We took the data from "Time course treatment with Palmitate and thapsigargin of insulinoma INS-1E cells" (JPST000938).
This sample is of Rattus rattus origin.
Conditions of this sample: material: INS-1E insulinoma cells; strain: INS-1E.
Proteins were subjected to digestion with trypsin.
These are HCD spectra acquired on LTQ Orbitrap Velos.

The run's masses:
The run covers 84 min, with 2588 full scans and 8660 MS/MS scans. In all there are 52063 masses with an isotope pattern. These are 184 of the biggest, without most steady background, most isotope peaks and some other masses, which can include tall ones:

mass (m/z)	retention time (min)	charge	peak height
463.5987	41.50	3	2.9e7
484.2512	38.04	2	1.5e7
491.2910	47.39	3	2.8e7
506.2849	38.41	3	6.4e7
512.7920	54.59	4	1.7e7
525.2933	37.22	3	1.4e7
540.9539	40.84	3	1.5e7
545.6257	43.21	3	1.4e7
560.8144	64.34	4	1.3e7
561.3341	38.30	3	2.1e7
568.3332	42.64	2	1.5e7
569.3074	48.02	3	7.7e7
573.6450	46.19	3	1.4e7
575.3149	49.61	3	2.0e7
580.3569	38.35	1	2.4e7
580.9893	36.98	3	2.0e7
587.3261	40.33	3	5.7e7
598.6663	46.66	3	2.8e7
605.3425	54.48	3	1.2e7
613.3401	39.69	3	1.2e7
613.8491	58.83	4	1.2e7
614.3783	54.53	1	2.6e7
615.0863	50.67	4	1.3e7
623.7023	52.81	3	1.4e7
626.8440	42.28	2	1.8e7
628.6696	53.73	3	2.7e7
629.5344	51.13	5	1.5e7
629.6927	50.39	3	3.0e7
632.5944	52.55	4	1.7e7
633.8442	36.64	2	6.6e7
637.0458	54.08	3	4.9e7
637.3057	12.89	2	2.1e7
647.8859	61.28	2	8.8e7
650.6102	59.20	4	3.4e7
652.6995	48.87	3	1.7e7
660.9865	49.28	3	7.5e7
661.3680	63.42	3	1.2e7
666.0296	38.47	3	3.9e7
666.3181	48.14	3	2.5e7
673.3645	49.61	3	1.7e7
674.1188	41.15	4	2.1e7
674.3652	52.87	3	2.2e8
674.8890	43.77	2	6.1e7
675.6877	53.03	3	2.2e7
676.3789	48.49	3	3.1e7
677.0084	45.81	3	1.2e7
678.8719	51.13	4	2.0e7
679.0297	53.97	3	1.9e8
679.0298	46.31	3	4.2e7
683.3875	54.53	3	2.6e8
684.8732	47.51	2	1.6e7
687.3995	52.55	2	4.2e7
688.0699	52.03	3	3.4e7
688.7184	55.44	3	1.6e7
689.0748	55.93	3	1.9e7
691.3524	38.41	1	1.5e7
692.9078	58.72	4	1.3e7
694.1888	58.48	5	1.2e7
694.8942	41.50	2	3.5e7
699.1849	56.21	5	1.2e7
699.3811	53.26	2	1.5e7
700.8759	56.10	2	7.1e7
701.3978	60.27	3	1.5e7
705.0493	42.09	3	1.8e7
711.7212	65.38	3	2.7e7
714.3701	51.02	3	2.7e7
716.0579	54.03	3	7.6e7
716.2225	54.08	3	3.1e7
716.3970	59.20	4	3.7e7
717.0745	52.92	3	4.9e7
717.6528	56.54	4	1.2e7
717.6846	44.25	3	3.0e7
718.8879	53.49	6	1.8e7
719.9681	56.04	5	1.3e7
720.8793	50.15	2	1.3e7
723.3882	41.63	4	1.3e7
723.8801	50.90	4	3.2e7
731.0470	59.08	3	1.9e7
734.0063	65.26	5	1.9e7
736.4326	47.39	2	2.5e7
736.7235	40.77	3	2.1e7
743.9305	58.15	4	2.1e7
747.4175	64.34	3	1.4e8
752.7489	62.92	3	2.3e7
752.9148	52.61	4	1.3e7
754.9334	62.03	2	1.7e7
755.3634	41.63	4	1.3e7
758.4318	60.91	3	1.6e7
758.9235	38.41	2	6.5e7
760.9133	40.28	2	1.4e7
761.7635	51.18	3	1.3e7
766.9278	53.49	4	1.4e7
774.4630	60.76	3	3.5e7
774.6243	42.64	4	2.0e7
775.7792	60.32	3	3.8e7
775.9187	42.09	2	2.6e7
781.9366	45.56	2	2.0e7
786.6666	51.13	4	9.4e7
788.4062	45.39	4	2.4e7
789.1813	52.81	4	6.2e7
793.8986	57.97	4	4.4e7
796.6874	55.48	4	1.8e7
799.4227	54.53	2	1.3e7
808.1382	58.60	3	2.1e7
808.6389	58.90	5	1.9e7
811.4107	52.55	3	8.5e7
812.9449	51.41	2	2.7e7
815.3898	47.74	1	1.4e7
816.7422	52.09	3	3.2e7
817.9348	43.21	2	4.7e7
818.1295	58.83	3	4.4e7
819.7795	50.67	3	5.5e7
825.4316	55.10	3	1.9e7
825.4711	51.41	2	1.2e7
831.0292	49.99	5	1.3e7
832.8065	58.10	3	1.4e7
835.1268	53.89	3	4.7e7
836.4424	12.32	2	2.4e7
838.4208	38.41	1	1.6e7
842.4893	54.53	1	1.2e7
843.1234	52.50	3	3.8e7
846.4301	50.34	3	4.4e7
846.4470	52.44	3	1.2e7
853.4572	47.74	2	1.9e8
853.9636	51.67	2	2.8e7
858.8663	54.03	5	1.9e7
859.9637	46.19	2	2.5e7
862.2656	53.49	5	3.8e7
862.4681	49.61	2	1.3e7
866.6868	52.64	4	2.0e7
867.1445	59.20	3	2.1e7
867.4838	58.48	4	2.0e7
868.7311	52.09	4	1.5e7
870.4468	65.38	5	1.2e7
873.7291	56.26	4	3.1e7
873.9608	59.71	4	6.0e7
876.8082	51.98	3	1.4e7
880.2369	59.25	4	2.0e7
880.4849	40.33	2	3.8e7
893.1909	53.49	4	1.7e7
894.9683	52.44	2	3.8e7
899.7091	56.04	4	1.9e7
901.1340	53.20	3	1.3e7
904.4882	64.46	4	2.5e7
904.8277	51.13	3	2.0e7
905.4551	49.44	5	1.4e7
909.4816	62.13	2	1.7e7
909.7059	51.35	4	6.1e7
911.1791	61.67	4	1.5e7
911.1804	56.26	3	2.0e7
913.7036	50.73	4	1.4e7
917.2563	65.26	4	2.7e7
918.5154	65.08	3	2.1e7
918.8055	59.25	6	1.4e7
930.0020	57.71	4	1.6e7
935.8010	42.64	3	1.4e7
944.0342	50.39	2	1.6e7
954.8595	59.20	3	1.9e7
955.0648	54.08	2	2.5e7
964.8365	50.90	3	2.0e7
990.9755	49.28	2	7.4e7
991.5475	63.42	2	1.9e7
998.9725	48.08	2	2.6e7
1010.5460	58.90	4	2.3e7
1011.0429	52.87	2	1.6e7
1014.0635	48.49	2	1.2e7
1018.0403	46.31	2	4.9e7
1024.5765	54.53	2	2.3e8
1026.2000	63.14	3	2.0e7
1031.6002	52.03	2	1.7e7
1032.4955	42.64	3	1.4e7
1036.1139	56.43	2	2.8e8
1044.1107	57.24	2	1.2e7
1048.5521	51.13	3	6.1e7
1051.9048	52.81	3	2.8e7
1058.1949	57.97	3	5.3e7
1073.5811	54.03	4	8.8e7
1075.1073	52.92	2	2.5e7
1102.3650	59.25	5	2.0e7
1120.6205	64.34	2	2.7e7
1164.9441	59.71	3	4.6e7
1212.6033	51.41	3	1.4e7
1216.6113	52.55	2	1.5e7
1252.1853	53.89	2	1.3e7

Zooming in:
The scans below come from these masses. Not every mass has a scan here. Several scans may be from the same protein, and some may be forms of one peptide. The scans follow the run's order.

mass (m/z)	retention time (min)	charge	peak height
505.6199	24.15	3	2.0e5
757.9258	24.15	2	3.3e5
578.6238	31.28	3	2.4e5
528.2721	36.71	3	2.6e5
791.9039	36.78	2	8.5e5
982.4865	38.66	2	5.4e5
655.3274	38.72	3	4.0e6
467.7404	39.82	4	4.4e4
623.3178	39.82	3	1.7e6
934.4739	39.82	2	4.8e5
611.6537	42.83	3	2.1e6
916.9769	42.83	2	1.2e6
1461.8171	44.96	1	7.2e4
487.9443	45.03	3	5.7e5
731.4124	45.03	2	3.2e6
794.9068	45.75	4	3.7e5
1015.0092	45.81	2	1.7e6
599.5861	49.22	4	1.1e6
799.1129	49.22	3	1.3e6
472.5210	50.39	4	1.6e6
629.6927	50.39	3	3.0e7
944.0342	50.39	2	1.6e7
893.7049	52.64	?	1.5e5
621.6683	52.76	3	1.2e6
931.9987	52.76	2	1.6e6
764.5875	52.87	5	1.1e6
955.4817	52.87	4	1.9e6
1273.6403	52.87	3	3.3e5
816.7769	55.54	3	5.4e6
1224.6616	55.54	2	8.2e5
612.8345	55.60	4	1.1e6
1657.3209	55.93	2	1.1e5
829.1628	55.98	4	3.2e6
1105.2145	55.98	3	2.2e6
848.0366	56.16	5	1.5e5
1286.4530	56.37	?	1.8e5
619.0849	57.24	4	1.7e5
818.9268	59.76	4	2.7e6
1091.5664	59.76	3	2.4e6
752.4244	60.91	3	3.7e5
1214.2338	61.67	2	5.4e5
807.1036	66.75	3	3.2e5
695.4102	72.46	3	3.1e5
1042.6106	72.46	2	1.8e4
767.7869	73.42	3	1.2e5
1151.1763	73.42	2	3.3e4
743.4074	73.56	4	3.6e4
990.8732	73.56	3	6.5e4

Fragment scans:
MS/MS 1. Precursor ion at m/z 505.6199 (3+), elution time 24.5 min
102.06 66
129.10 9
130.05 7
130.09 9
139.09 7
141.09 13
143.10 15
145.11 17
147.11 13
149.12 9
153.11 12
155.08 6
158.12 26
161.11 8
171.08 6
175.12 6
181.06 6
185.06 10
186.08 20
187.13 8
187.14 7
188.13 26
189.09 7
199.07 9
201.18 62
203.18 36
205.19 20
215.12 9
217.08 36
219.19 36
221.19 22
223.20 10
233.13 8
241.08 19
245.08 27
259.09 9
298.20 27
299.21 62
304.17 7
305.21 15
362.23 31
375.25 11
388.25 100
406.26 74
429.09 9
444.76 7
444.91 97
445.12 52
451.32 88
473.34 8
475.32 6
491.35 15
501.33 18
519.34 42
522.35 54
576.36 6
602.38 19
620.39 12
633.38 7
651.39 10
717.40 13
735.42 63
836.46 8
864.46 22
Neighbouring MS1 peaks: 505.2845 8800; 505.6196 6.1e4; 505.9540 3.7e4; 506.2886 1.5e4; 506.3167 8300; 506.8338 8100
Explained peaks:
mz,ion
102.06,imm E
305.21,intact tag
406.26,b1
451.32,y1
491.35,a2
501.33,b2-H2O
519.34,b2
522.35,y2
602.38,b3-H2O
620.39,b3
633.38,y3-H2O
651.39,y3
717.40,b4-H2O
735.42,b4
836.46,a5
864.46,b5
Candidate peptides:
1. [+304.2054]-TLTDEEAK[+304.2054]: confident, 99%
Protein: FRY like transcription coactivator (Fryl, D3ZQY4, Rattus norvegicus)

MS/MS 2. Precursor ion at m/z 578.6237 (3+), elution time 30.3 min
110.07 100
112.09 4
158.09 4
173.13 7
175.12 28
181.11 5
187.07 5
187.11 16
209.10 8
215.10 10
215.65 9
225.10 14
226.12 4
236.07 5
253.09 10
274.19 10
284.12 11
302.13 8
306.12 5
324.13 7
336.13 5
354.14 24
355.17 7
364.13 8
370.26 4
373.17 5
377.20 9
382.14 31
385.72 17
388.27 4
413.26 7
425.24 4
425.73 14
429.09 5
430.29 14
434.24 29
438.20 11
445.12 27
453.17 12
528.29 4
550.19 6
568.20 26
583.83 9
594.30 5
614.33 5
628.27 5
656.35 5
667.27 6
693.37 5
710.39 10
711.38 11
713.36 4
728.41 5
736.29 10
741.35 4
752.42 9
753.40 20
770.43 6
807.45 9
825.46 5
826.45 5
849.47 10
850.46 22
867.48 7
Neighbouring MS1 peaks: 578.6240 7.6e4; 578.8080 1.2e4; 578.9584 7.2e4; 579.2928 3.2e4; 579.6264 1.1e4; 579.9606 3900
Explained peaks:
mz,ion
110.07,imm H
112.09,imm R-NH3
158.09,y1-NH3
175.12,y1
181.11,int. HA-CO
187.07,int. AD
187.11,int. VS
209.10,int. HA
215.10,int. DV
215.65,y3++
225.10,int. DH-CO
226.12,int. PQ
253.09,int. DH
274.19,y2
284.12,int. DVS-H2O
302.13,int. DVS
324.13,int. DHA
354.14,a3
364.13,b3-H2O
373.17,int. ADVS
377.20,y6-NH3++
382.14,b3
385.72,y6++
413.26,y3-NH3
425.24,y7-H2O++
425.73,y7-NH3++
430.29,y3
434.24,y7++
438.20,int. PPQD
453.17,b4
528.29,y4-NH3
550.19,b5-H2O
568.20,b5
583.83,y10++
594.30,int. PPQDR
656.35,y5-NH3
667.27,b6
693.37,int. PPQDRV
736.29,b7-H2O
752.42,y6-H2O
753.40,y6-NH3
770.43,y6
849.47,y7-H2O
850.46,y7-NH3
867.48,y7
Candidate peptides:
1. [+42.0106]-SDHADVSLPPQDRVR: confident, 99%
Protein: STAM-binding protein (Stambp, Q8R424, Rattus norvegicus)

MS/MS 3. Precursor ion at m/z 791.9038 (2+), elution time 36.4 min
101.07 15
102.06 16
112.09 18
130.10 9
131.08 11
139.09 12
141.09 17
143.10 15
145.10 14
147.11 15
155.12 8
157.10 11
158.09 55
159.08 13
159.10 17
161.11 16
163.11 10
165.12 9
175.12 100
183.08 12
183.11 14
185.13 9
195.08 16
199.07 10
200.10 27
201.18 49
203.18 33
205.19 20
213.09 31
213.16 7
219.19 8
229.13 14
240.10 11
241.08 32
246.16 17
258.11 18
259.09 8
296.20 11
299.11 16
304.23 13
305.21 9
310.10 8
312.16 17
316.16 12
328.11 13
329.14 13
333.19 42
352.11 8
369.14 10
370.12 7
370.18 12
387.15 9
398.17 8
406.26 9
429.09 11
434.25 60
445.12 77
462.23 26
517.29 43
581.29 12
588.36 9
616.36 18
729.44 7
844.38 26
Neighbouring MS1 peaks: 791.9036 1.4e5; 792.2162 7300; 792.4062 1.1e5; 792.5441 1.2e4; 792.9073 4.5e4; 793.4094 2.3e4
Explained peaks:
mz,ion
101.07,imm Q
102.06,imm E
112.09,imm R-NH3
158.09,y1-NH3
175.12,y1
229.13,y2-NH3
246.16,y2
305.21,intact tag
316.16,y3-NH3
329.14,int. AQE
333.19,y3
369.14,int. QEE-H2O
387.15,int. QEE
406.26,a1
434.25,b1
462.23,y4
517.29,b2-CH4SO
581.29,b2
616.36,b3-CH4SO
729.44,b4-CH4SO
Candidate peptides:
1. [+304.2054]-EM[+15.9949]VLAQEESAR: confident, 99%
Protein: ELKS/RAB6-interacting/CAST family member 1 (Erc1, A0A8I6GKZ4, Rattus norvegicus)

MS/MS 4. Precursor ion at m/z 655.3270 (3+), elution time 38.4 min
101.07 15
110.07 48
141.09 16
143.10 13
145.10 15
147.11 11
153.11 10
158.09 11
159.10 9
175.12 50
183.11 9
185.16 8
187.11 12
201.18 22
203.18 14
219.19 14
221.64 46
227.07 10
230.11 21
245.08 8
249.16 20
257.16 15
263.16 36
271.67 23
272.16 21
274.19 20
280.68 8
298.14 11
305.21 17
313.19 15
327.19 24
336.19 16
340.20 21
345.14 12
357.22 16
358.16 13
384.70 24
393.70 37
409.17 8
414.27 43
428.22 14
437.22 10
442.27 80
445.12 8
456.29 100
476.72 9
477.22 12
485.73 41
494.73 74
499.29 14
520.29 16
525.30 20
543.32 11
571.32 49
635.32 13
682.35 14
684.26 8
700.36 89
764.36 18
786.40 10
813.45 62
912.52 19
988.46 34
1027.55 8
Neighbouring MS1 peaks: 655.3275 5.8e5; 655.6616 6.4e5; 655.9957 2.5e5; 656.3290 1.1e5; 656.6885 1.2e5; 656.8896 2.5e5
Explained peaks:
mz,ion
101.07,imm Q
110.07,imm H
158.09,y1-NH3
175.12,y1
221.64,b1++
227.07,int. ED-H2O
230.11,int. TQ
245.08,int. ED
257.16,y2-NH3
263.16,b2-H2O++
272.16,b2++
274.19,y2
305.21,intact tag
327.19,b3-H2O++
336.19,b3++
345.14,int. TQD
357.22,y3-CH4SO
358.16,int. IED
384.70,b4-H2O++
393.70,b4++
414.27,a1
428.22,b5-H2O++
437.22,b5++
442.27,b1
456.29,y4-CH4SO
485.73,b6-H2O++
494.73,b6++
520.29,y4
525.30,b2-H2O
543.32,b2
571.32,y5-CH4SO
635.32,y5
700.36,y6-CH4SO
764.36,y6
786.40,b4
813.45,y7-CH4SO
912.52,y8-CH4SO
988.46,b6
1027.55,y9-CH4SO
Candidate peptides:
1. [+304.2054]-HTQDSDVIEDVM[+15.9949]VR: confident, 99%
Protein: Endonuclease domain containing 1 (Endod1, D3ZIP8, Rattus norvegicus)

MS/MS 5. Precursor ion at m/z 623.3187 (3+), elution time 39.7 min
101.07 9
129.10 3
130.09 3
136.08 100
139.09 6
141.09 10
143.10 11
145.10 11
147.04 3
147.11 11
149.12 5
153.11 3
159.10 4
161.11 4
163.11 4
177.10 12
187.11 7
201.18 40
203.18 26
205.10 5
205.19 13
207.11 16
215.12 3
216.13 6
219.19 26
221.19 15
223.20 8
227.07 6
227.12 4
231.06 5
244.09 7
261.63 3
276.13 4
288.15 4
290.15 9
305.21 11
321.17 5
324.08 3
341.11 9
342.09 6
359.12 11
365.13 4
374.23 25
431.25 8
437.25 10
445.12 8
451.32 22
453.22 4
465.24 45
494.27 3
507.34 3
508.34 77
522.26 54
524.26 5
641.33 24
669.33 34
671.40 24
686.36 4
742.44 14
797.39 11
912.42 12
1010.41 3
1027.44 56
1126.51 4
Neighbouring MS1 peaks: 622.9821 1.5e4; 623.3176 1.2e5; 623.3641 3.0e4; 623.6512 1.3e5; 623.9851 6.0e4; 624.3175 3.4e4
Explained peaks:
mz,ion
101.07,imm Q
136.08,imm Y
177.10,int. GF-CO
205.10,int. GF
231.06,int. DD
244.09,int. QD
276.13,int. FQ
305.21,intact tag
359.12,int. QDD
437.25,a1
451.32,y1
465.24,b1
494.27,a2
508.34,y2
522.26,b2
641.33,a3
669.33,b3
671.40,y3
742.44,y4
797.39,b4
912.42,b5
1010.41,b6-NH3
1027.44,b6
1126.51,b7
Candidate peptides:
1. [+304.2054]-C[+57.0215]GFQDDVAYGK[+304.2054]: confident, 99%
Protein: Unconventional myosin-Id (Myo1d, Q63357, Rattus norvegicus)

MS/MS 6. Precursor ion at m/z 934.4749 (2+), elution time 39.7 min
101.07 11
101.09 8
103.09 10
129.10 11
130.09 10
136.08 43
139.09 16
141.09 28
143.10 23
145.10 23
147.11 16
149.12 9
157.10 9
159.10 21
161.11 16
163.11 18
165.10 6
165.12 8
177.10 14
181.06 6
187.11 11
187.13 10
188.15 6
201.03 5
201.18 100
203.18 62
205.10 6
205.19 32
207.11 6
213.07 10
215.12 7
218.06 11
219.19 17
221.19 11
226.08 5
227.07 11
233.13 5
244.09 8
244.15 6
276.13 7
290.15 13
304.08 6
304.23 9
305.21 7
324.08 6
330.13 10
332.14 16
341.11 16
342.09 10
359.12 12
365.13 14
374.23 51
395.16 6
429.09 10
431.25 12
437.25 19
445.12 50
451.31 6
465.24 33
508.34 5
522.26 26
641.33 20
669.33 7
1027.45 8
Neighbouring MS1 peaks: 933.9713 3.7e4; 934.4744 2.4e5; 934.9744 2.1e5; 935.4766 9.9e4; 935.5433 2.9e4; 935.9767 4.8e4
The same neutral mass as scan 5, at another charge and at about the same time. Recurring here: scan 5's b1, b2, b3, b6, y1 and y2.
Explained peaks:
mz,ion
101.07,imm Q
136.08,imm Y
305.21,intact tag
437.25,a1
451.31,y1
465.24,b1
508.34,y2
522.26,b2
641.33,a3
669.33,b3
1027.45,b6
Candidate peptides:
1. [+304.2054]-C[+57.0215]GFQDDVAYGK[+304.2054]: confident, 99%
Protein: Unconventional myosin-Id (Myo1d, Q63357, Rattus norvegicus)

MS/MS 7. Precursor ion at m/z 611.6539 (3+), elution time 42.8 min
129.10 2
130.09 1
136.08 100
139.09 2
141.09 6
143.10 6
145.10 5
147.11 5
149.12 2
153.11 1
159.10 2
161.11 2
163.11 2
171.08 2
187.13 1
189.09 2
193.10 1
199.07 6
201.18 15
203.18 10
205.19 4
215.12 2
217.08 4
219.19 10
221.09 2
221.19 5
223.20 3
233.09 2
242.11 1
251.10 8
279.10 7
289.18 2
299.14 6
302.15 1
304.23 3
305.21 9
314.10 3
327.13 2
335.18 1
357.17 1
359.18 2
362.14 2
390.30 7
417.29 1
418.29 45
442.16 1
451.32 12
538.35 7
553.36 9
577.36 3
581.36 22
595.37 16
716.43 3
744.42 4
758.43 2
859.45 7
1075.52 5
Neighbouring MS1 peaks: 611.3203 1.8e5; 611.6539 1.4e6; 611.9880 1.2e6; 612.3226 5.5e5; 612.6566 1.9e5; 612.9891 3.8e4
Explained peaks:
mz,ion
136.08,imm Y
189.09,int. DT-CO
193.10,int. YG-CO
199.07,int. DT-H2O
217.08,int. DT
221.09,int. YG
251.10,int. YD-CO
279.10,int. YD
289.18,y3-H2O++
299.14,int. YY-CO
305.21,intact tag
327.13,int. YY
390.30,a1
418.29,b1
442.16,int. YYD
451.32,y1
538.35,y2
553.36,a2
577.36,y3-H2O
581.36,b2
595.37,y3
716.43,a3
744.42,b3
758.43,y4
859.45,b4
1075.52,b6
Candidate peptides:
1. [+304.2054]-LYYDTDYGSK[+304.2054]: confident, 99%
Protein: Something about silencing protein 10 (Utp3, Q6AXX4, Rattus norvegicus)

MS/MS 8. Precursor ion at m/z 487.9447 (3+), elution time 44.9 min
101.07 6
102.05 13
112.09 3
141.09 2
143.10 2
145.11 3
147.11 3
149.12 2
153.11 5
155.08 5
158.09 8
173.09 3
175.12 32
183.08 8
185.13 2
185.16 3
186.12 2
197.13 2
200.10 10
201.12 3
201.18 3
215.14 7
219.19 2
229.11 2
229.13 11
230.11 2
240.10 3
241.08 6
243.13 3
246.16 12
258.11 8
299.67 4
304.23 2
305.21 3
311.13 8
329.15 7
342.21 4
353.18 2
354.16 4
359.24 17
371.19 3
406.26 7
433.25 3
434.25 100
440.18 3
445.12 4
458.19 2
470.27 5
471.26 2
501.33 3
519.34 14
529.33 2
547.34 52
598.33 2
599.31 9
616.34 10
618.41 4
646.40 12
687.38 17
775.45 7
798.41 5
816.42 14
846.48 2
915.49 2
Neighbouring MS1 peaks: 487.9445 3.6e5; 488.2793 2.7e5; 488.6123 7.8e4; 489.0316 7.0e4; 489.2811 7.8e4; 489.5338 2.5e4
Explained peaks:
mz,ion
101.07,imm Q
102.05,imm E
112.09,imm R-NH3
158.09,y1-NH3
175.12,y1
185.13,int. LA
200.10,int. AQ
201.12,int. VE-CO
215.14,int. EL-CO
229.11,int. VE
229.13,y2-NH3
230.11,int. QE-CO
240.10,int. QE-H2O
243.13,int. EL
246.16,y2
258.11,int. QE
299.67,y5-H2O++
305.21,intact tag
311.13,int. EAQ-H2O
329.15,int. EAQ
342.21,y3-NH3
353.18,int. QEL-H2O
359.24,y3
371.19,int. QEL
406.26,a1
434.25,b1
458.19,int. EAQE
470.27,y4-H2O
471.26,y4-NH3
519.34,a2
529.33,b2-H2O
547.34,b2
598.33,y5-H2O
599.31,y5-NH3
616.34,y5
618.41,a3
646.40,b3
687.38,y6
775.45,b4
798.41,y7-H2O
816.42,y7
846.48,b5
915.49,y8
Candidate peptides:
1. [+304.2054]-ELVEAQELAR: confident, 99%
Protein: Sarcolemmal membrane-associated protein (Slmap, P0C219, Rattus norvegicus)

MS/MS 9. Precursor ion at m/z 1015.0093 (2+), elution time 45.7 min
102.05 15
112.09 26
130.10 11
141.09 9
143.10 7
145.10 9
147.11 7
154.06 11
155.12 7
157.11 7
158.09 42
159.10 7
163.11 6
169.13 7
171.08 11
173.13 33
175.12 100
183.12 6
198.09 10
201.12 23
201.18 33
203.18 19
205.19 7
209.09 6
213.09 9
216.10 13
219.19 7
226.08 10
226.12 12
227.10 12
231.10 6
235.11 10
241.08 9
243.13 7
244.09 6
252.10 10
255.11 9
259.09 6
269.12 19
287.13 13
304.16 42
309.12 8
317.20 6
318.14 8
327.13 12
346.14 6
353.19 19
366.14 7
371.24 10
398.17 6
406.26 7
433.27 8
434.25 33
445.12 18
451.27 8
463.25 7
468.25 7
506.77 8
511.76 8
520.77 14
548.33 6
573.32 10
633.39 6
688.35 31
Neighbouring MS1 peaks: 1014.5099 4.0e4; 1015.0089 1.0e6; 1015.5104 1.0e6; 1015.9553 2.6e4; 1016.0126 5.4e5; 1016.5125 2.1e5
Explained peaks:
mz,ion
102.05,imm E
112.09,imm R-NH3
157.11,y1-H2O
158.09,y1-NH3
175.12,y1
287.13,y2-NH3
304.16,y2
406.26,a1
434.25,b1
573.32,b2-NH3
688.35,b3-NH3
Candidate peptides:
1. [+304.2054]-ERDFTSLENTVEER: possible, 60%
Protein: Cytoskeleton-associated protein 4 (Ckap4, D3ZH41, Rattus norvegicus), if the peptide is right

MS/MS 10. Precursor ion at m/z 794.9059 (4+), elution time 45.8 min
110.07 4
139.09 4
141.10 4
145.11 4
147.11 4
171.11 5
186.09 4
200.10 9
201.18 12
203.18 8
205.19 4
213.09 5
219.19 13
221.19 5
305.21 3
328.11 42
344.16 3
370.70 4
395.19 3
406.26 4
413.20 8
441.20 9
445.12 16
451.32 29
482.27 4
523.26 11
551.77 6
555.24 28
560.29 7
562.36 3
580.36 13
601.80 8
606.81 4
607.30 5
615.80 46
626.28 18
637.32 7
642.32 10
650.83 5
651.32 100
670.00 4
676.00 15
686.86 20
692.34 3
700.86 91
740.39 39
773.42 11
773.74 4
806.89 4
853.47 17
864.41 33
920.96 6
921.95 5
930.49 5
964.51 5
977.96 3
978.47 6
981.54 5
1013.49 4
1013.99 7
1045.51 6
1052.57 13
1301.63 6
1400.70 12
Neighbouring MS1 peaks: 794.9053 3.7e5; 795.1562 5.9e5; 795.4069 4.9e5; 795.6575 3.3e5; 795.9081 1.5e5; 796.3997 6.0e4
Explained peaks:
mz,ion
110.07,imm H
171.11,int. AV
186.09,int. GQ
200.10,int. QA
213.09,int. PD
305.21,intact tag
328.11,int. PDD
370.70,y3++
406.26,b1
441.20,int. PDDI
451.32,y1
482.27,y5-H2O++
523.26,b7++
551.77,b8++
555.24,int. PDDIN
580.36,y2
606.81,b9-H2O++
607.30,b9-H2O++ isotope
615.80,b9++
626.28,int. PDDINA
642.32,b10-H2O++
651.32,b10++
692.34,b11-NH3++
700.86,b11++
740.39,y3
806.89,b13++
853.47,y4
864.41,b14++
920.96,b15++
930.49,b6
964.51,y5-NH3
977.96,b16++
978.47,b16++ isotope
981.54,y5
1013.49,b17++
1013.99,b17++ isotope
1045.51,b7
1052.57,y6
1301.63,b10
1400.70,b11
Candidate peptides:
1. [+304.2054]-TASQTHDGQAVPDDINAVAQIC[+57.0215]EK[+304.2054]: confident, 99%
Protein: Telomere-associated protein RIF1 (Rif1, A0A8I6AHX2, Rattus norvegicus)

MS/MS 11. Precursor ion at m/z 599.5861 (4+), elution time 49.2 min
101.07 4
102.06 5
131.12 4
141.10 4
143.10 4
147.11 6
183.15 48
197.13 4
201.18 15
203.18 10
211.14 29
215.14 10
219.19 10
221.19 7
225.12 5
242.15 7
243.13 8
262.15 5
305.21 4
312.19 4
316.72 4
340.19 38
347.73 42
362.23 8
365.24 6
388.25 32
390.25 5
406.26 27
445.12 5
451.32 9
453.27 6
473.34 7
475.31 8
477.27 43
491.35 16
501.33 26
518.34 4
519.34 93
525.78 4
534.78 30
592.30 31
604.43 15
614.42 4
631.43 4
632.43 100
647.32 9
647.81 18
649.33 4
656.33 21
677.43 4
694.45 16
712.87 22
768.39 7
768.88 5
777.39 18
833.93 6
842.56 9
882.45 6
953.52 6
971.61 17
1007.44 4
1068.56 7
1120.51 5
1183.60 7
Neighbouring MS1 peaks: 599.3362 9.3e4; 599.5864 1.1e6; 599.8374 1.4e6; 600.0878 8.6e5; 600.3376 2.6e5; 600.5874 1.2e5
Explained peaks:
mz,ion
101.07,imm Q
102.06,imm E
183.15,int. LP-CO
211.14,int. LP
215.14,int. LE-CO
225.12,int. LE-H2O
242.15,int. LQ
243.13,int. LE
305.21,intact tag
340.19,int. PLE
347.73,y3++
406.26,b1
451.32,y1
453.27,int. LPLE
477.27,y6++
491.35,a2
501.33,b2-H2O
519.34,b2
525.78,y7-H2O++
534.78,y7++
592.30,y8++
604.43,a3
614.42,b3-H2O
632.43,b3
647.32,y9-H2O++
647.81,y9-NH3++
656.33,y9++
677.43,y3-NH3
694.45,y3
712.87,y10++
768.39,y11-H2O++
768.88,y11-NH3++
777.39,y11++
833.93,y12++
842.56,b5
882.45,y13++
953.52,y6
971.61,b6
1068.56,y7
1183.60,y8
Candidate peptides:
1. [+304.2054]-TLLPLELQDDGSDSRK[+304.2054]: confident, 99%
Protein: Vacuolar protein sorting-associated protein 72 homolog (Vps72, F7FDV0, Rattus norvegicus)

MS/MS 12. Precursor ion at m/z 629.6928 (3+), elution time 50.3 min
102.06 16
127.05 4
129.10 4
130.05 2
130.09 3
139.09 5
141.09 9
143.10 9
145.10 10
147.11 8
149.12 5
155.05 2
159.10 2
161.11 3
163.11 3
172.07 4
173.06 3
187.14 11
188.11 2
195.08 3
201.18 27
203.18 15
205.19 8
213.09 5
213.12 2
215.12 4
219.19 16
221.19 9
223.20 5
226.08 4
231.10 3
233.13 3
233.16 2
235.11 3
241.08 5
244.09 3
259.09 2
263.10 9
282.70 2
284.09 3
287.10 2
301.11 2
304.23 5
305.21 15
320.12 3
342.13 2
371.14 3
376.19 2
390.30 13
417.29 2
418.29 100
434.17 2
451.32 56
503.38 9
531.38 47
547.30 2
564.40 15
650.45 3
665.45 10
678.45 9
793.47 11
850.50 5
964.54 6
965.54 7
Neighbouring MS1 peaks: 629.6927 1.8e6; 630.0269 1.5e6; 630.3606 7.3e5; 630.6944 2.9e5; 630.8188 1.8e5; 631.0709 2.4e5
Explained peaks:
mz,ion
102.06,imm E
172.07,int. GN
173.06,int. DG
213.09,int. ET-H2O
226.08,int. NE-H2O
231.10,int. ET
235.11,int. FD-CO
241.08,int. EE-H2O
244.09,int. NE
259.09,int. EE
263.10,int. FD
282.70,y2++
287.10,int. DGN
301.11,int. GNE
305.21,intact tag
320.12,int. FDG
376.19,int. IFD
390.30,a1
418.29,b1
434.17,int. FDGN
451.32,y1
503.38,a2
531.38,b2
564.40,y2
650.45,a3
665.45,y3
678.45,b3
793.47,b4
850.50,b5
964.54,b6
965.54,b6 isotope
Candidate peptides:
1. [+304.2054]-LIFDGNEETLK[+304.2054]: confident, 99%
Protein: Carnitine O-palmitoyltransferase 2, mitochondrial (Cpt2, A6JYT6, Rattus norvegicus)

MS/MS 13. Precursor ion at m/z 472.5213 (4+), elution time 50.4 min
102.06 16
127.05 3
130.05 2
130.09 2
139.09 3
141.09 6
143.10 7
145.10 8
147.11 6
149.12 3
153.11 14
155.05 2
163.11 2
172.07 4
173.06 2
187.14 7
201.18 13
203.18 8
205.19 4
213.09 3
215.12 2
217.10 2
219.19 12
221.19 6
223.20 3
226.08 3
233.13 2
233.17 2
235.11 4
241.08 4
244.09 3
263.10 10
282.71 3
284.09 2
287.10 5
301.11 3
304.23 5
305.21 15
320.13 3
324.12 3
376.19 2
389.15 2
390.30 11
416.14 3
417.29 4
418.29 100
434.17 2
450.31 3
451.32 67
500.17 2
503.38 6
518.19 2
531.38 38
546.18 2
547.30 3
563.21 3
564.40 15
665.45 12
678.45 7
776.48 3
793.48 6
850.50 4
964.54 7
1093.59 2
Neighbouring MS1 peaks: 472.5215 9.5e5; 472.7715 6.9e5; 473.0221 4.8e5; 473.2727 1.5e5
The same neutral mass as scan 12, in a different charge state and at about the same time. Recurring here: scan 12's b3, b4, b5, b6, y1, y2, y2++ and y3.
Explained peaks:
mz,ion
102.06,imm E
172.07,int. GN
173.06,int. DG
226.08,int. NE-H2O
235.11,int. FD-CO
244.09,int. NE
263.10,int. FD
282.71,y2++
287.10,int. DGN
301.11,int. GNE
305.21,intact tag
320.13,int. FDG
376.19,int. IFD
390.30,a1
416.14,int. DGNE
418.29,b1
434.17,int. FDGN
451.32,y1
503.38,a2
531.38,b2
564.40,y2
665.45,y3
678.45,b3
776.48,y4-H2O
793.48,b4
850.50,b5
964.54,b6
1093.59,b7
Candidate peptides:
1. [+304.2054]-LIFDGNEETLK[+304.2054]: confident, 99%
Protein: Carnitine O-palmitoyltransferase 2, mitochondrial (Cpt2, A6JYT6, Rattus norvegicus)

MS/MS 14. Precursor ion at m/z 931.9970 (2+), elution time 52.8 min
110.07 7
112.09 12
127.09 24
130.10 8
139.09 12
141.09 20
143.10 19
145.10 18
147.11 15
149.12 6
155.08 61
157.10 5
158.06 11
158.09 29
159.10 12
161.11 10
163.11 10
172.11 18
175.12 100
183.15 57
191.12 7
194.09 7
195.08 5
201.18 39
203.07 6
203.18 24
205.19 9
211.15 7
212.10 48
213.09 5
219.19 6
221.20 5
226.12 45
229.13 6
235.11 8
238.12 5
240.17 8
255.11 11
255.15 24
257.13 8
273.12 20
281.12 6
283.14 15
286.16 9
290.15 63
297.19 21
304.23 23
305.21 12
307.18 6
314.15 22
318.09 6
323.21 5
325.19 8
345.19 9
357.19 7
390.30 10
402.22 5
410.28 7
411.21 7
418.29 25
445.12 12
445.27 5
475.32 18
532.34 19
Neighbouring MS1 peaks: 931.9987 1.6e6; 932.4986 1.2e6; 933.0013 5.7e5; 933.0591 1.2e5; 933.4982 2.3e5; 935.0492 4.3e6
Explained peaks:
mz,ion
112.09,imm R-NH3
158.09,y1-NH3
175.12,y1
212.10,int. GGP
226.12,int. PGA
273.12,y2-NH3
283.14,int. GPGA
290.15,y2
305.21,intact tag
318.09,int. SDD
325.19,int. GGPI
390.30,a1
418.29,b1
475.32,b2
532.34,b3
Candidate peptides:
1. [+304.2054]-LGGPILGPGAFSSDDR: probable, 90%
Protein: Histone-lysine N-methyltransferase 2D (Kmt2d, A0A0G2JVD6, Rattus norvegicus)

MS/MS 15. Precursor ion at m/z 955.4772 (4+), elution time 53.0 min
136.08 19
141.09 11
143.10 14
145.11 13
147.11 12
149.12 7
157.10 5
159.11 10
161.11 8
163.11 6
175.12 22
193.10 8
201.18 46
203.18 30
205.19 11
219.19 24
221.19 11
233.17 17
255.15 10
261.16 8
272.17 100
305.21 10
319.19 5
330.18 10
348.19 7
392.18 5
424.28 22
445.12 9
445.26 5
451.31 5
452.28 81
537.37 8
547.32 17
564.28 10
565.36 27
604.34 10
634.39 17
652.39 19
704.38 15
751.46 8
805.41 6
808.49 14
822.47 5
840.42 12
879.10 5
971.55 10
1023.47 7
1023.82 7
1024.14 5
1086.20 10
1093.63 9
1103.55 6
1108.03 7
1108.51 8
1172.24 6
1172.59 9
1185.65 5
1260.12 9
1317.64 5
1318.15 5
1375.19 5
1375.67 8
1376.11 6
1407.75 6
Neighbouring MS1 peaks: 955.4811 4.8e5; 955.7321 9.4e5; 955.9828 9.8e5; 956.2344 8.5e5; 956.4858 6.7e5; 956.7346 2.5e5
Explained peaks:
mz,ion
136.08,imm Y
157.10,int. VG
175.12,y1
255.15,y2-NH3
272.17,y2
305.21,intact tag
424.28,a1
452.28,b1
537.37,a2
547.32,y6++
564.28,y4
565.36,b2
604.34,y7++
634.39,b3-H2O
652.39,b3
704.38,y9++
751.46,b4
805.41,y11++
808.49,b5
822.47,int. PK[+304.2054]YE
840.42,y18+++
971.55,b6
1023.47,y23+++
1023.82,y23+++ isotope
1093.63,y6
1185.65,b8
1260.12,y18++
1317.64,y19++
1318.15,y19++ isotope
1407.75,y9
Candidate peptides:
1. [+304.2054]-FISVGYVDDTQFVRYDSDAENPK[+304.2054]YEPR: confident, 99%
Protein: MHC class Ib alpha chain (O62935, Rattus norvegicus)

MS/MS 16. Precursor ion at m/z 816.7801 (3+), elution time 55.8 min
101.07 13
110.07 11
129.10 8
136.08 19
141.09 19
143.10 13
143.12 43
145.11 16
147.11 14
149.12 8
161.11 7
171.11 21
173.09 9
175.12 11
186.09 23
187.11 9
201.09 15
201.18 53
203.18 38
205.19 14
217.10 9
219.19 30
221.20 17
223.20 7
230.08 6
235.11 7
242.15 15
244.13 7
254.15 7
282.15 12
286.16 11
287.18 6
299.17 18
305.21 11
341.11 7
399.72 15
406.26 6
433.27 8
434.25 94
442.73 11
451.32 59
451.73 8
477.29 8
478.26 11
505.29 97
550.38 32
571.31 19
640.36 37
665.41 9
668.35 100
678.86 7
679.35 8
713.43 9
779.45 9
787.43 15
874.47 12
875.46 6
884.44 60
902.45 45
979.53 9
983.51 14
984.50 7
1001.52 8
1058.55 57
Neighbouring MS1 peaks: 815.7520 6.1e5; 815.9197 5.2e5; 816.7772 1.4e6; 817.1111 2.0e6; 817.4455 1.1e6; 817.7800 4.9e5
Explained peaks:
mz,ion
101.07,imm Q
136.08,imm Y
143.12,int. GL-CO
171.11,int. GL
173.09,int. AE-CO
186.09,int. QG
187.11,int. SV
201.09,int. AE
230.08,int. ND
235.11,int. AY
242.15,int. LQ
244.13,int. SVG
299.17,int. GLQ
305.21,intact tag
406.26,a1
434.25,b1
451.32,y1
477.29,a2
505.29,b2
550.38,y2
640.36,a3
665.41,y3
668.35,b3
779.45,y4
874.47,a5
875.46,a5 isotope
884.44,b5-H2O
902.45,b5
979.53,y6
983.51,b6-H2O
984.50,b6-H2O isotope
1001.52,b6
1058.55,b7
Candidate peptides:
1. [+304.2054]-EAYFSVGLQGIAENDVK[+304.2054]: confident, 99%
Protein: Presequence protease, mitochondrial (Pitrm1, A0A0G2K6D5, Rattus norvegicus)

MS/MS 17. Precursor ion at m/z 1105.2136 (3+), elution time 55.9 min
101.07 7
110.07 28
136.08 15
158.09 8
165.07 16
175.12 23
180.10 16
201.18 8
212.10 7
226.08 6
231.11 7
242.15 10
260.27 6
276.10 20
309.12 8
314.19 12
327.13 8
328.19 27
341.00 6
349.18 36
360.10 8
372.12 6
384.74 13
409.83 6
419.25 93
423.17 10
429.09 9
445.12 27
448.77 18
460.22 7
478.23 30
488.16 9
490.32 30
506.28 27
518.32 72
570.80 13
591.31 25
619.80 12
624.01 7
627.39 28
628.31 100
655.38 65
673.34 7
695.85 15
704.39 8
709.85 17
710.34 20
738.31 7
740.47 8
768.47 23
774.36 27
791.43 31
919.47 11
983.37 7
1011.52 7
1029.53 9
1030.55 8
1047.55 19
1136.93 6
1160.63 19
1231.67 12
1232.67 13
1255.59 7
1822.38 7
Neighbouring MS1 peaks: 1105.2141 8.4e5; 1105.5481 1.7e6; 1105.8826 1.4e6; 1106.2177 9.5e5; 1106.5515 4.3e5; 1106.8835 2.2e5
Explained peaks:
mz,ion
101.07,imm Q
110.07,imm H
136.08,imm Y
158.09,y1-NH3
175.12,y1
242.15,int. LQ
276.10,int. M[+15.9949]Q
328.19,b3++
349.18,y3
360.10,int. DED
384.74,b4++
419.25,b1
423.17,int. M[+15.9949]QF
448.77,b5++
478.23,y4
488.16,int. QDED
490.32,a2
506.28,b6++
518.32,b2
570.80,b7++
591.31,y5
619.80,b8-NH3++
627.39,a3
628.31,b8++
655.38,b3
704.39,y6
709.85,b9++
710.34,b9++ isotope
740.47,a4
768.47,b4
774.36,b10++
791.43,y7
919.47,y8
1029.53,y9-H2O
1030.55,y9-H2O isotope
1047.55,y9
1160.63,y10
1231.67,y11
1232.67,y11 isotope
Candidate peptides:
1. [+304.2054]-NVHLQDEDYEIM[+15.9949]QFAIQQSLLESSR: confident, 99%
Protein: Ankyrin repeat domain 13a (Ankrd13a, A0A8I5ZL63, Rattus norvegicus)

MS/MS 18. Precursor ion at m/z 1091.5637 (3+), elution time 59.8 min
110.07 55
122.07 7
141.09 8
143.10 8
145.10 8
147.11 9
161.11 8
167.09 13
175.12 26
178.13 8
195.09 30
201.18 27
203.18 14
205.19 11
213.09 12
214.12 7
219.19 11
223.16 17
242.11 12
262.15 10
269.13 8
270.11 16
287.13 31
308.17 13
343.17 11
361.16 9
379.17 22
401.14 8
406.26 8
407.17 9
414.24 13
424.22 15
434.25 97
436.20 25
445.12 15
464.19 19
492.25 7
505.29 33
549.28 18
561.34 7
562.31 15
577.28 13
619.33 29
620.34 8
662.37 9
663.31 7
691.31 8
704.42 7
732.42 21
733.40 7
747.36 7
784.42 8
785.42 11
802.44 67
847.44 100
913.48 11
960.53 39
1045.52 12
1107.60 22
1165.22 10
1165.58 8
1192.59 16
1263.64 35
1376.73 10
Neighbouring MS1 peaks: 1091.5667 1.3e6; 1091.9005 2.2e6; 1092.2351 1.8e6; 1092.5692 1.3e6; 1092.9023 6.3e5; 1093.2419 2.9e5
Explained peaks:
mz,ion
110.07,imm H
167.09,int. GH-CO
175.12,y1
195.09,int. GH
213.09,int. PD
214.12,int. VGG
242.11,int. PGS
262.15,y2
270.11,int. GPD
308.17,int. GHI
343.17,int. GGID
406.26,a1
407.17,int. PDGH
434.25,b1
505.29,b2
561.34,y5
562.31,b3
619.33,b4
620.34,b4 isotope
704.42,a5
732.42,b5
784.42,y8-H2O
785.42,y8-NH3
802.44,y8
847.44,b6
913.48,y9-H2O
960.53,b7
1045.52,y10
1107.60,b8
1192.59,y11
1376.73,y13
Candidate peptides:
1. [+304.2054]-EAGGIDLFVGGIGPDGHIAFNEPGSSLVSR: confident, 99%
Protein: Glucosamine-6-phosphate isomerase (Gnpda2, F7FL82, Rattus norvegicus)

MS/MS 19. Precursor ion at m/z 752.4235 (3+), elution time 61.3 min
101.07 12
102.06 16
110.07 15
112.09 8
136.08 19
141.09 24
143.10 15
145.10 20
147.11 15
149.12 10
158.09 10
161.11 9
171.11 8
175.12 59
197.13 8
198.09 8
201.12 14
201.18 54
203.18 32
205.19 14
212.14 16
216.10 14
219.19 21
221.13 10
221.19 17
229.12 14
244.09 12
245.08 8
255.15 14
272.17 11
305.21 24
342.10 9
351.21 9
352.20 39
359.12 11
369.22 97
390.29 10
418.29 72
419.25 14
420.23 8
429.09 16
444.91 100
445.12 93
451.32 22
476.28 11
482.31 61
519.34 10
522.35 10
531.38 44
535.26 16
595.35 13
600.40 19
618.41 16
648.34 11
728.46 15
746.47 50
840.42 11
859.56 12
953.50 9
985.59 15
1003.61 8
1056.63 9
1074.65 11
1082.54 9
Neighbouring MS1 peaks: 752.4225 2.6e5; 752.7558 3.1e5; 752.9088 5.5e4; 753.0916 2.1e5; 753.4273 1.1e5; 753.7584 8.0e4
Explained peaks:
mz,ion
101.07,imm Q
102.06,imm E
112.09,imm R-NH3
158.09,y1-NH3
171.11,int. LG
175.12,y1
198.09,int. SQ-H2O
201.12,int. LS
216.10,int. SQ
229.12,int. VE
244.09,int. NE
245.08,int. ED
255.15,y2-NH3
272.17,y2
305.21,intact tag
351.21,y3-H2O
352.20,y3-NH3
359.12,int. NED
369.22,y3
390.29,a1
418.29,b1
482.31,y4
531.38,b2
600.40,b3-H2O
618.41,b3
728.46,b4-H2O
746.47,b4
840.42,y7
859.56,b5
953.50,y8
985.59,b7-H2O
1003.61,b7
1056.63,b8-H2O
1074.65,b8
1082.54,y9
Candidate peptides:
1. [+304.2054]-ILSQLGSAVELNEDIPPR: confident, 99%
Protein: STAM-binding protein (Stambp, Q8R424, Rattus norvegicus)

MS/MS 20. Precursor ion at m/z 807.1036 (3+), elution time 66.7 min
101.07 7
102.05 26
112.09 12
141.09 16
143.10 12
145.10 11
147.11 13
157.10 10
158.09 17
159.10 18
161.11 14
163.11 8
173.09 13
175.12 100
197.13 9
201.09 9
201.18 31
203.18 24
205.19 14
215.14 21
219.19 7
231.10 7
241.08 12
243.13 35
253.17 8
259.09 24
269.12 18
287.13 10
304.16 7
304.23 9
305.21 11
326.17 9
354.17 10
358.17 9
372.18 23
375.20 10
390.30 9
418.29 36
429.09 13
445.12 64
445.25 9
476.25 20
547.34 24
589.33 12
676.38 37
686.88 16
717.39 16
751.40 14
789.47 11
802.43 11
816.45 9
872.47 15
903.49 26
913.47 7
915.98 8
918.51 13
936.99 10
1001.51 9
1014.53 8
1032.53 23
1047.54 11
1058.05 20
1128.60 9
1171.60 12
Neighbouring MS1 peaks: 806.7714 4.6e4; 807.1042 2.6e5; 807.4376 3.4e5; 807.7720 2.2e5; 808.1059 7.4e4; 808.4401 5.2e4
Explained peaks:
mz,ion
101.07,imm Q
102.05,imm E
112.09,imm R-NH3
158.09,y1-NH3
173.09,int. TA
175.12,y1
197.13,int. IT-H2O
201.09,int. EA
215.14,int. IT
231.10,int. EE-CO
241.08,int. EE-H2O
243.13,int. EL
259.09,int. EE
287.13,y2-NH3
304.16,y2
305.21,intact tag
354.17,int. EEL-H2O
358.17,y3-NH3
372.18,int. EEL
375.20,y3
390.30,a1
418.29,b1
476.25,y4
547.34,b2
589.33,y5
676.38,b3
686.88,y12++
717.39,y6
751.40,y13++
789.47,b4
802.43,b11++
816.45,y7
872.47,y15++
903.49,y8
915.98,b13++
918.51,b5
936.99,y16++
1001.51,y17++
1014.53,y9-H2O
1032.53,y9
1047.54,b6
1171.60,y10-NH3
Candidate peptides:
1. [+304.2054]-IEELEEALRESVQITAER: confident, 99%
Protein: ELKS/RAB6-interacting/CAST family member 1 (Erc1, A0A8I6GKZ4, Rattus norvegicus)

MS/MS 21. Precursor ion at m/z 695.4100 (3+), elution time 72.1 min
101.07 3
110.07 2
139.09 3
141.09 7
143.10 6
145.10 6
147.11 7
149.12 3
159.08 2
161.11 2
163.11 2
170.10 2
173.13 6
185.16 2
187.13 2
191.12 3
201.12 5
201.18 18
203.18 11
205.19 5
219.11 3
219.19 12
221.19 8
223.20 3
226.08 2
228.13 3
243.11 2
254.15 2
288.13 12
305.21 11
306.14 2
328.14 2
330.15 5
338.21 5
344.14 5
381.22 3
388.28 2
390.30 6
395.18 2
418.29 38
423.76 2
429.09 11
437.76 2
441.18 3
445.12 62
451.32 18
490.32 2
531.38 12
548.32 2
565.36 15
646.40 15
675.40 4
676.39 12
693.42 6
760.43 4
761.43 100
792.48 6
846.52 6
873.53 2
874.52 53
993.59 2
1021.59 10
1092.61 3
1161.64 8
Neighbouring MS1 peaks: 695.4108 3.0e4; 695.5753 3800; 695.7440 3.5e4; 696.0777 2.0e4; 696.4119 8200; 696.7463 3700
Explained peaks:
mz,ion
101.07,imm Q
159.08,int. AS
173.13,int. SL-CO
191.12,int. FA-CO
201.12,int. SL
219.11,int. FA
228.13,int. VQ
243.11,int. QN
288.13,int. FAS-H2O
305.21,intact tag
306.14,int. FAS
344.14,int. LDD
390.30,a1
418.29,b1
451.32,y1
531.38,b2
565.36,y2
646.40,b3
675.40,y3-H2O
676.39,y3-NH3
693.42,y3
761.43,b4
792.48,y4
846.52,a5
874.52,b5
993.59,a6
1021.59,b6
1092.61,b7
1161.64,b8-H2O
Candidate peptides:
1. [+304.2054]-ILDDIFASLVQNK[+304.2054]: confident, 99%
Protein: Lysine-specific demethylase 3A (Kdm3a, Q63679, Rattus norvegicus)

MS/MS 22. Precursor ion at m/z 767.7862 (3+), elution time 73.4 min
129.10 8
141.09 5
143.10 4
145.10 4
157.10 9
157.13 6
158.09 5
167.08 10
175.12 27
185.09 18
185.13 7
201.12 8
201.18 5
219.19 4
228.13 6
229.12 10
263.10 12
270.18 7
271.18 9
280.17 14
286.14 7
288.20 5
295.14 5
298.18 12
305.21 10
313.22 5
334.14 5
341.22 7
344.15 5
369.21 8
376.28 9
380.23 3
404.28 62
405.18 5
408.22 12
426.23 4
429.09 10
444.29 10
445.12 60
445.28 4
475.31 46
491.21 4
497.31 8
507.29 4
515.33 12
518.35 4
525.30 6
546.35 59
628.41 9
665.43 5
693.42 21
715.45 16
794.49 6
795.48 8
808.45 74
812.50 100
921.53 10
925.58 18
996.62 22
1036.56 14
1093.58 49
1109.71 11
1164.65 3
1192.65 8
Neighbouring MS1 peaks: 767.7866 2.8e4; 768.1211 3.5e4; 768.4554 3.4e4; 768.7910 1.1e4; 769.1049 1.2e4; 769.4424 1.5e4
Explained peaks:
mz,ion
129.10,int. GV-CO
157.10,int. GV
157.13,int. LA-CO
158.09,y1-NH3
167.08,int. PS-H2O
175.12,y1
185.09,int. PS
185.13,int. LA
201.12,int. SI
228.13,int. AGV
229.12,int. DL
263.10,int. FD
270.18,int. GVL
271.18,y2-NH3
280.17,int. LPS-H2O
286.14,int. LDG
288.20,y2
298.18,int. LPS
305.21,intact tag
334.14,int. AFD
341.22,int. GVLA
344.15,int. DLD
369.21,int. ALPS
376.28,a1
404.28,b1
405.18,int. AAFD
426.23,int. PSIAG
444.29,y4
475.31,b2
491.21,int. FDLD
515.33,y5
518.35,a3
525.30,int. PSIAGV
546.35,b3
628.41,y6
665.43,a4
693.42,b4
715.45,y7
794.49,y8-H2O
795.48,y8-NH3
808.45,b5
812.50,y8
921.53,b6
925.58,y9
996.62,y10
1036.56,b7
1093.58,b8
1109.71,y11
1164.65,a9
1192.65,b9
Candidate peptides:
1. [+304.2054]-VAAFDLDGVLALPSIAGVLR: confident, 99%
Protein: Bifunctional epoxide hydrolase 2 (Ephx2, P80299, Rattus norvegicus)

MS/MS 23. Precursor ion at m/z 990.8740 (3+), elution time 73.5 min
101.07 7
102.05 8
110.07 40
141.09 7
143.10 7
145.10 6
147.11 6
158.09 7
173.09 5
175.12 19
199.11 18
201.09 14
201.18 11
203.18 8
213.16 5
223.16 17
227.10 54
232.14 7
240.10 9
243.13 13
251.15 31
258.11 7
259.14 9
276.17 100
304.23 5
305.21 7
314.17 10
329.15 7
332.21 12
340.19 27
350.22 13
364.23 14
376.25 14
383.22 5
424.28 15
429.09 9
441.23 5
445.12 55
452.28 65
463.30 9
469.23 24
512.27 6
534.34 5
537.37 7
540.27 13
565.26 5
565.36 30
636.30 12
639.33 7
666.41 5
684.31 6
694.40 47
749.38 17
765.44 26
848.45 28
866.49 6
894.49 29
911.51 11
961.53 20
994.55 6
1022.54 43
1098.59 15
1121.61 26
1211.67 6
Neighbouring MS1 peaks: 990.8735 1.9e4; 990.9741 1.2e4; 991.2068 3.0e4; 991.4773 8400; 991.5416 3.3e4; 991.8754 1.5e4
Explained peaks:
mz,ion
101.07,imm Q
102.05,imm E
110.07,imm H
158.09,y1-NH3
173.09,int. EA-CO
175.12,y1
199.11,int. PE-CO
201.09,int. EA
213.16,int. VL
223.16,int. LH-CO
227.10,int. PE
240.10,int. EQ-H2O
243.13,int. IE
251.15,int. LH
258.11,int. EQ
259.14,y2-NH3
276.17,y2
305.21,intact tag
314.17,int. IEA
329.15,int. AEQ
340.19,int. PEL
350.22,int. VLH
364.23,int. LHL
424.28,a1
452.28,b1
463.30,int. VLHL
469.23,int. PELE
537.37,a2
540.27,int. PELEA
565.26,y5
565.36,b2
636.30,y6
639.33,int. PELEAV
666.41,a3
694.40,b3
749.38,y7
765.44,b4
848.45,y8
866.49,a5
894.49,b5
961.53,y9
994.55,a6
1022.54,b6
1098.59,y10
1121.61,b7
1211.67,y11
Candidate peptides:
1. [+304.2054]-FIEAEQVPELEAVLHLVIASSDTR: confident, 99%
Protein: Ecm29 proteasome adaptor and scaffold (Ecpas, A0A8I6A123, Rattus norvegicus)

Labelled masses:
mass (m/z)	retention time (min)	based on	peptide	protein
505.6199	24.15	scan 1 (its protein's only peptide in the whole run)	[+304.2054]-TLTDEEAK[+304.2054]	Fryl (rests on one peptide)
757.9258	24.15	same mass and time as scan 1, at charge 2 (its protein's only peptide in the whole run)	[+304.2054]-TLTDEEAK[+304.2054]	Fryl (rests on one peptide)
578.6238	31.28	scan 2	[+42.0106]-SDHADVSLPPQDRVR	Stambp
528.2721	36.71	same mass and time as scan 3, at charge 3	[+304.2054]-EM[+15.9949]VLAQEESAR	Erc1
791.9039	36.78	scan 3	[+304.2054]-EM[+15.9949]VLAQEESAR	Erc1
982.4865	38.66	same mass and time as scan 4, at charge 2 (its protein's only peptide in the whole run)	[+304.2054]-HTQDSDVIEDVM[+15.9949]VR	Endod1 (rests on one peptide)
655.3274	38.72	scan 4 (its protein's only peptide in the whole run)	[+304.2054]-HTQDSDVIEDVM[+15.9949]VR	Endod1 (rests on one peptide)
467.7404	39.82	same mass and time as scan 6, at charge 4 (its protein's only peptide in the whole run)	[+304.2054]-C[+57.0215]GFQDDVAYGK[+304.2054]	Myo1d (rests on one peptide)
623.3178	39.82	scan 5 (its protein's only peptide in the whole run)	[+304.2054]-C[+57.0215]GFQDDVAYGK[+304.2054]	Myo1d (rests on one peptide)
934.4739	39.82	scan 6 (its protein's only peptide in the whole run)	[+304.2054]-C[+57.0215]GFQDDVAYGK[+304.2054]	Myo1d (rests on one peptide)
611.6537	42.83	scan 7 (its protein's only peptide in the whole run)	[+304.2054]-LYYDTDYGSK[+304.2054]	Utp3 (rests on one peptide)
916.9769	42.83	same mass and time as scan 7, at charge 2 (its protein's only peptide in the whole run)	[+304.2054]-LYYDTDYGSK[+304.2054]	Utp3 (rests on one peptide)
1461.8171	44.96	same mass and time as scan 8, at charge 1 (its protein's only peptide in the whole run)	[+304.2054]-ELVEAQELAR	Slmap (rests on one peptide)
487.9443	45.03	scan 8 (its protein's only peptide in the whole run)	[+304.2054]-ELVEAQELAR	Slmap (rests on one peptide)
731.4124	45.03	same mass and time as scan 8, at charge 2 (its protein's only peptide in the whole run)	[+304.2054]-ELVEAQELAR	Slmap (rests on one peptide)
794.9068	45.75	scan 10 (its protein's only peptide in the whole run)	[+304.2054]-TASQTHDGQAVPDDINAVAQIC[+57.0215]EK[+304.2054]	Rif1 (rests on one peptide)
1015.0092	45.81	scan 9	[+304.2054]-ERDFTSLENTVEER (uncertain)	Ckap4, if the peptide is right
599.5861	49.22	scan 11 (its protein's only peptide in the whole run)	[+304.2054]-TLLPLELQDDGSDSRK[+304.2054]	Vps72 (rests on one peptide)
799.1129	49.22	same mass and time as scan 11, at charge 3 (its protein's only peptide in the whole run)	[+304.2054]-TLLPLELQDDGSDSRK[+304.2054]	Vps72 (rests on one peptide)
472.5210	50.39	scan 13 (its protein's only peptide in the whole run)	[+304.2054]-LIFDGNEETLK[+304.2054]	Cpt2 (rests on one peptide)
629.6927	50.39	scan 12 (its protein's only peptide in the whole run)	[+304.2054]-LIFDGNEETLK[+304.2054]	Cpt2 (rests on one peptide)
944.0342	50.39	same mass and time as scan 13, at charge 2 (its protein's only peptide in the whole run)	[+304.2054]-LIFDGNEETLK[+304.2054]	Cpt2 (rests on one peptide)
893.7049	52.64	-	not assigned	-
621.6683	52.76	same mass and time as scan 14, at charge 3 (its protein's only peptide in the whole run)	[+304.2054]-LGGPILGPGAFSSDDR	Kmt2d (rests on one peptide)
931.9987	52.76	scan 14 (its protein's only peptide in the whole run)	[+304.2054]-LGGPILGPGAFSSDDR	Kmt2d (rests on one peptide)
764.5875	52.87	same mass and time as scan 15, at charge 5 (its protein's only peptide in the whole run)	[+304.2054]-FISVGYVDDTQFVRYDSDAENPK[+304.2054]YEPR	MHC class Ib alpha chain (O62935) (rests on one peptide)
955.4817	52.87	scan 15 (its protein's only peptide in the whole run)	[+304.2054]-FISVGYVDDTQFVRYDSDAENPK[+304.2054]YEPR	MHC class Ib alpha chain (O62935) (rests on one peptide)
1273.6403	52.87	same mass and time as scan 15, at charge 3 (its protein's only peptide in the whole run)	[+304.2054]-FISVGYVDDTQFVRYDSDAENPK[+304.2054]YEPR	MHC class Ib alpha chain (O62935) (rests on one peptide)
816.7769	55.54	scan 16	[+304.2054]-EAYFSVGLQGIAENDVK[+304.2054]	Pitrm1
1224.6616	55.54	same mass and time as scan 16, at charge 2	[+304.2054]-EAYFSVGLQGIAENDVK[+304.2054]	Pitrm1
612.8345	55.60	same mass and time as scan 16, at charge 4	[+304.2054]-EAYFSVGLQGIAENDVK[+304.2054]	Pitrm1
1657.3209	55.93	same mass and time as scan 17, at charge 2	[+304.2054]-NVHLQDEDYEIM[+15.9949]QFAIQQSLLESSR	Ankrd13a
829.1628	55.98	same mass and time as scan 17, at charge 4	[+304.2054]-NVHLQDEDYEIM[+15.9949]QFAIQQSLLESSR	Ankrd13a
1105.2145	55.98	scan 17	[+304.2054]-NVHLQDEDYEIM[+15.9949]QFAIQQSLLESSR	Ankrd13a
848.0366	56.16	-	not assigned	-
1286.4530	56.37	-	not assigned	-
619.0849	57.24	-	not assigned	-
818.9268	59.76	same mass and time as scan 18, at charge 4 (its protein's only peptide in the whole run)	[+304.2054]-EAGGIDLFVGGIGPDGHIAFNEPGSSLVSR	Gnpda2 (rests on one peptide)
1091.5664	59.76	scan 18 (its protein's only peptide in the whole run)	[+304.2054]-EAGGIDLFVGGIGPDGHIAFNEPGSSLVSR	Gnpda2 (rests on one peptide)
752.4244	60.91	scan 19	[+304.2054]-ILSQLGSAVELNEDIPPR	Stambp
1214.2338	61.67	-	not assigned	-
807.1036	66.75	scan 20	[+304.2054]-IEELEEALRESVQITAER	Erc1
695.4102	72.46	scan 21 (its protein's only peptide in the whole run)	[+304.2054]-ILDDIFASLVQNK[+304.2054]	Kdm3a (rests on one peptide)
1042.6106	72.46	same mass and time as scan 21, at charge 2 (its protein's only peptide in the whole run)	[+304.2054]-ILDDIFASLVQNK[+304.2054]	Kdm3a (rests on one peptide)
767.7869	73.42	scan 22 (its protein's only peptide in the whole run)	[+304.2054]-VAAFDLDGVLALPSIAGVLR	Ephx2 (rests on one peptide)
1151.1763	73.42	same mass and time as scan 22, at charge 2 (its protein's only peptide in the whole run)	[+304.2054]-VAAFDLDGVLALPSIAGVLR	Ephx2 (rests on one peptide)
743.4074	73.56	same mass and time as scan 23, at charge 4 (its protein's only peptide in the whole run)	[+304.2054]-FIEAEQVPELEAVLHLVIASSDTR	Ecpas (rests on one peptide)
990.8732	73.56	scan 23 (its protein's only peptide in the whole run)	[+304.2054]-FIEAEQVPELEAVLHLVIASSDTR	Ecpas (rests on one peptide)

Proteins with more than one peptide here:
- Scans 2 and 19: 2 peptides of STAM-binding protein (Stambp, Q8R424, Rattus norvegicus). These scans cover residues 2-34 of its 424 residues.
- Scans 3 and 20: 2 peptides of ELKS/RAB6-interacting/CAST family member 1 (Erc1, A0A8I6GKZ4, Rattus norvegicus). These scans cover residues 843-871 of its 1120 residues.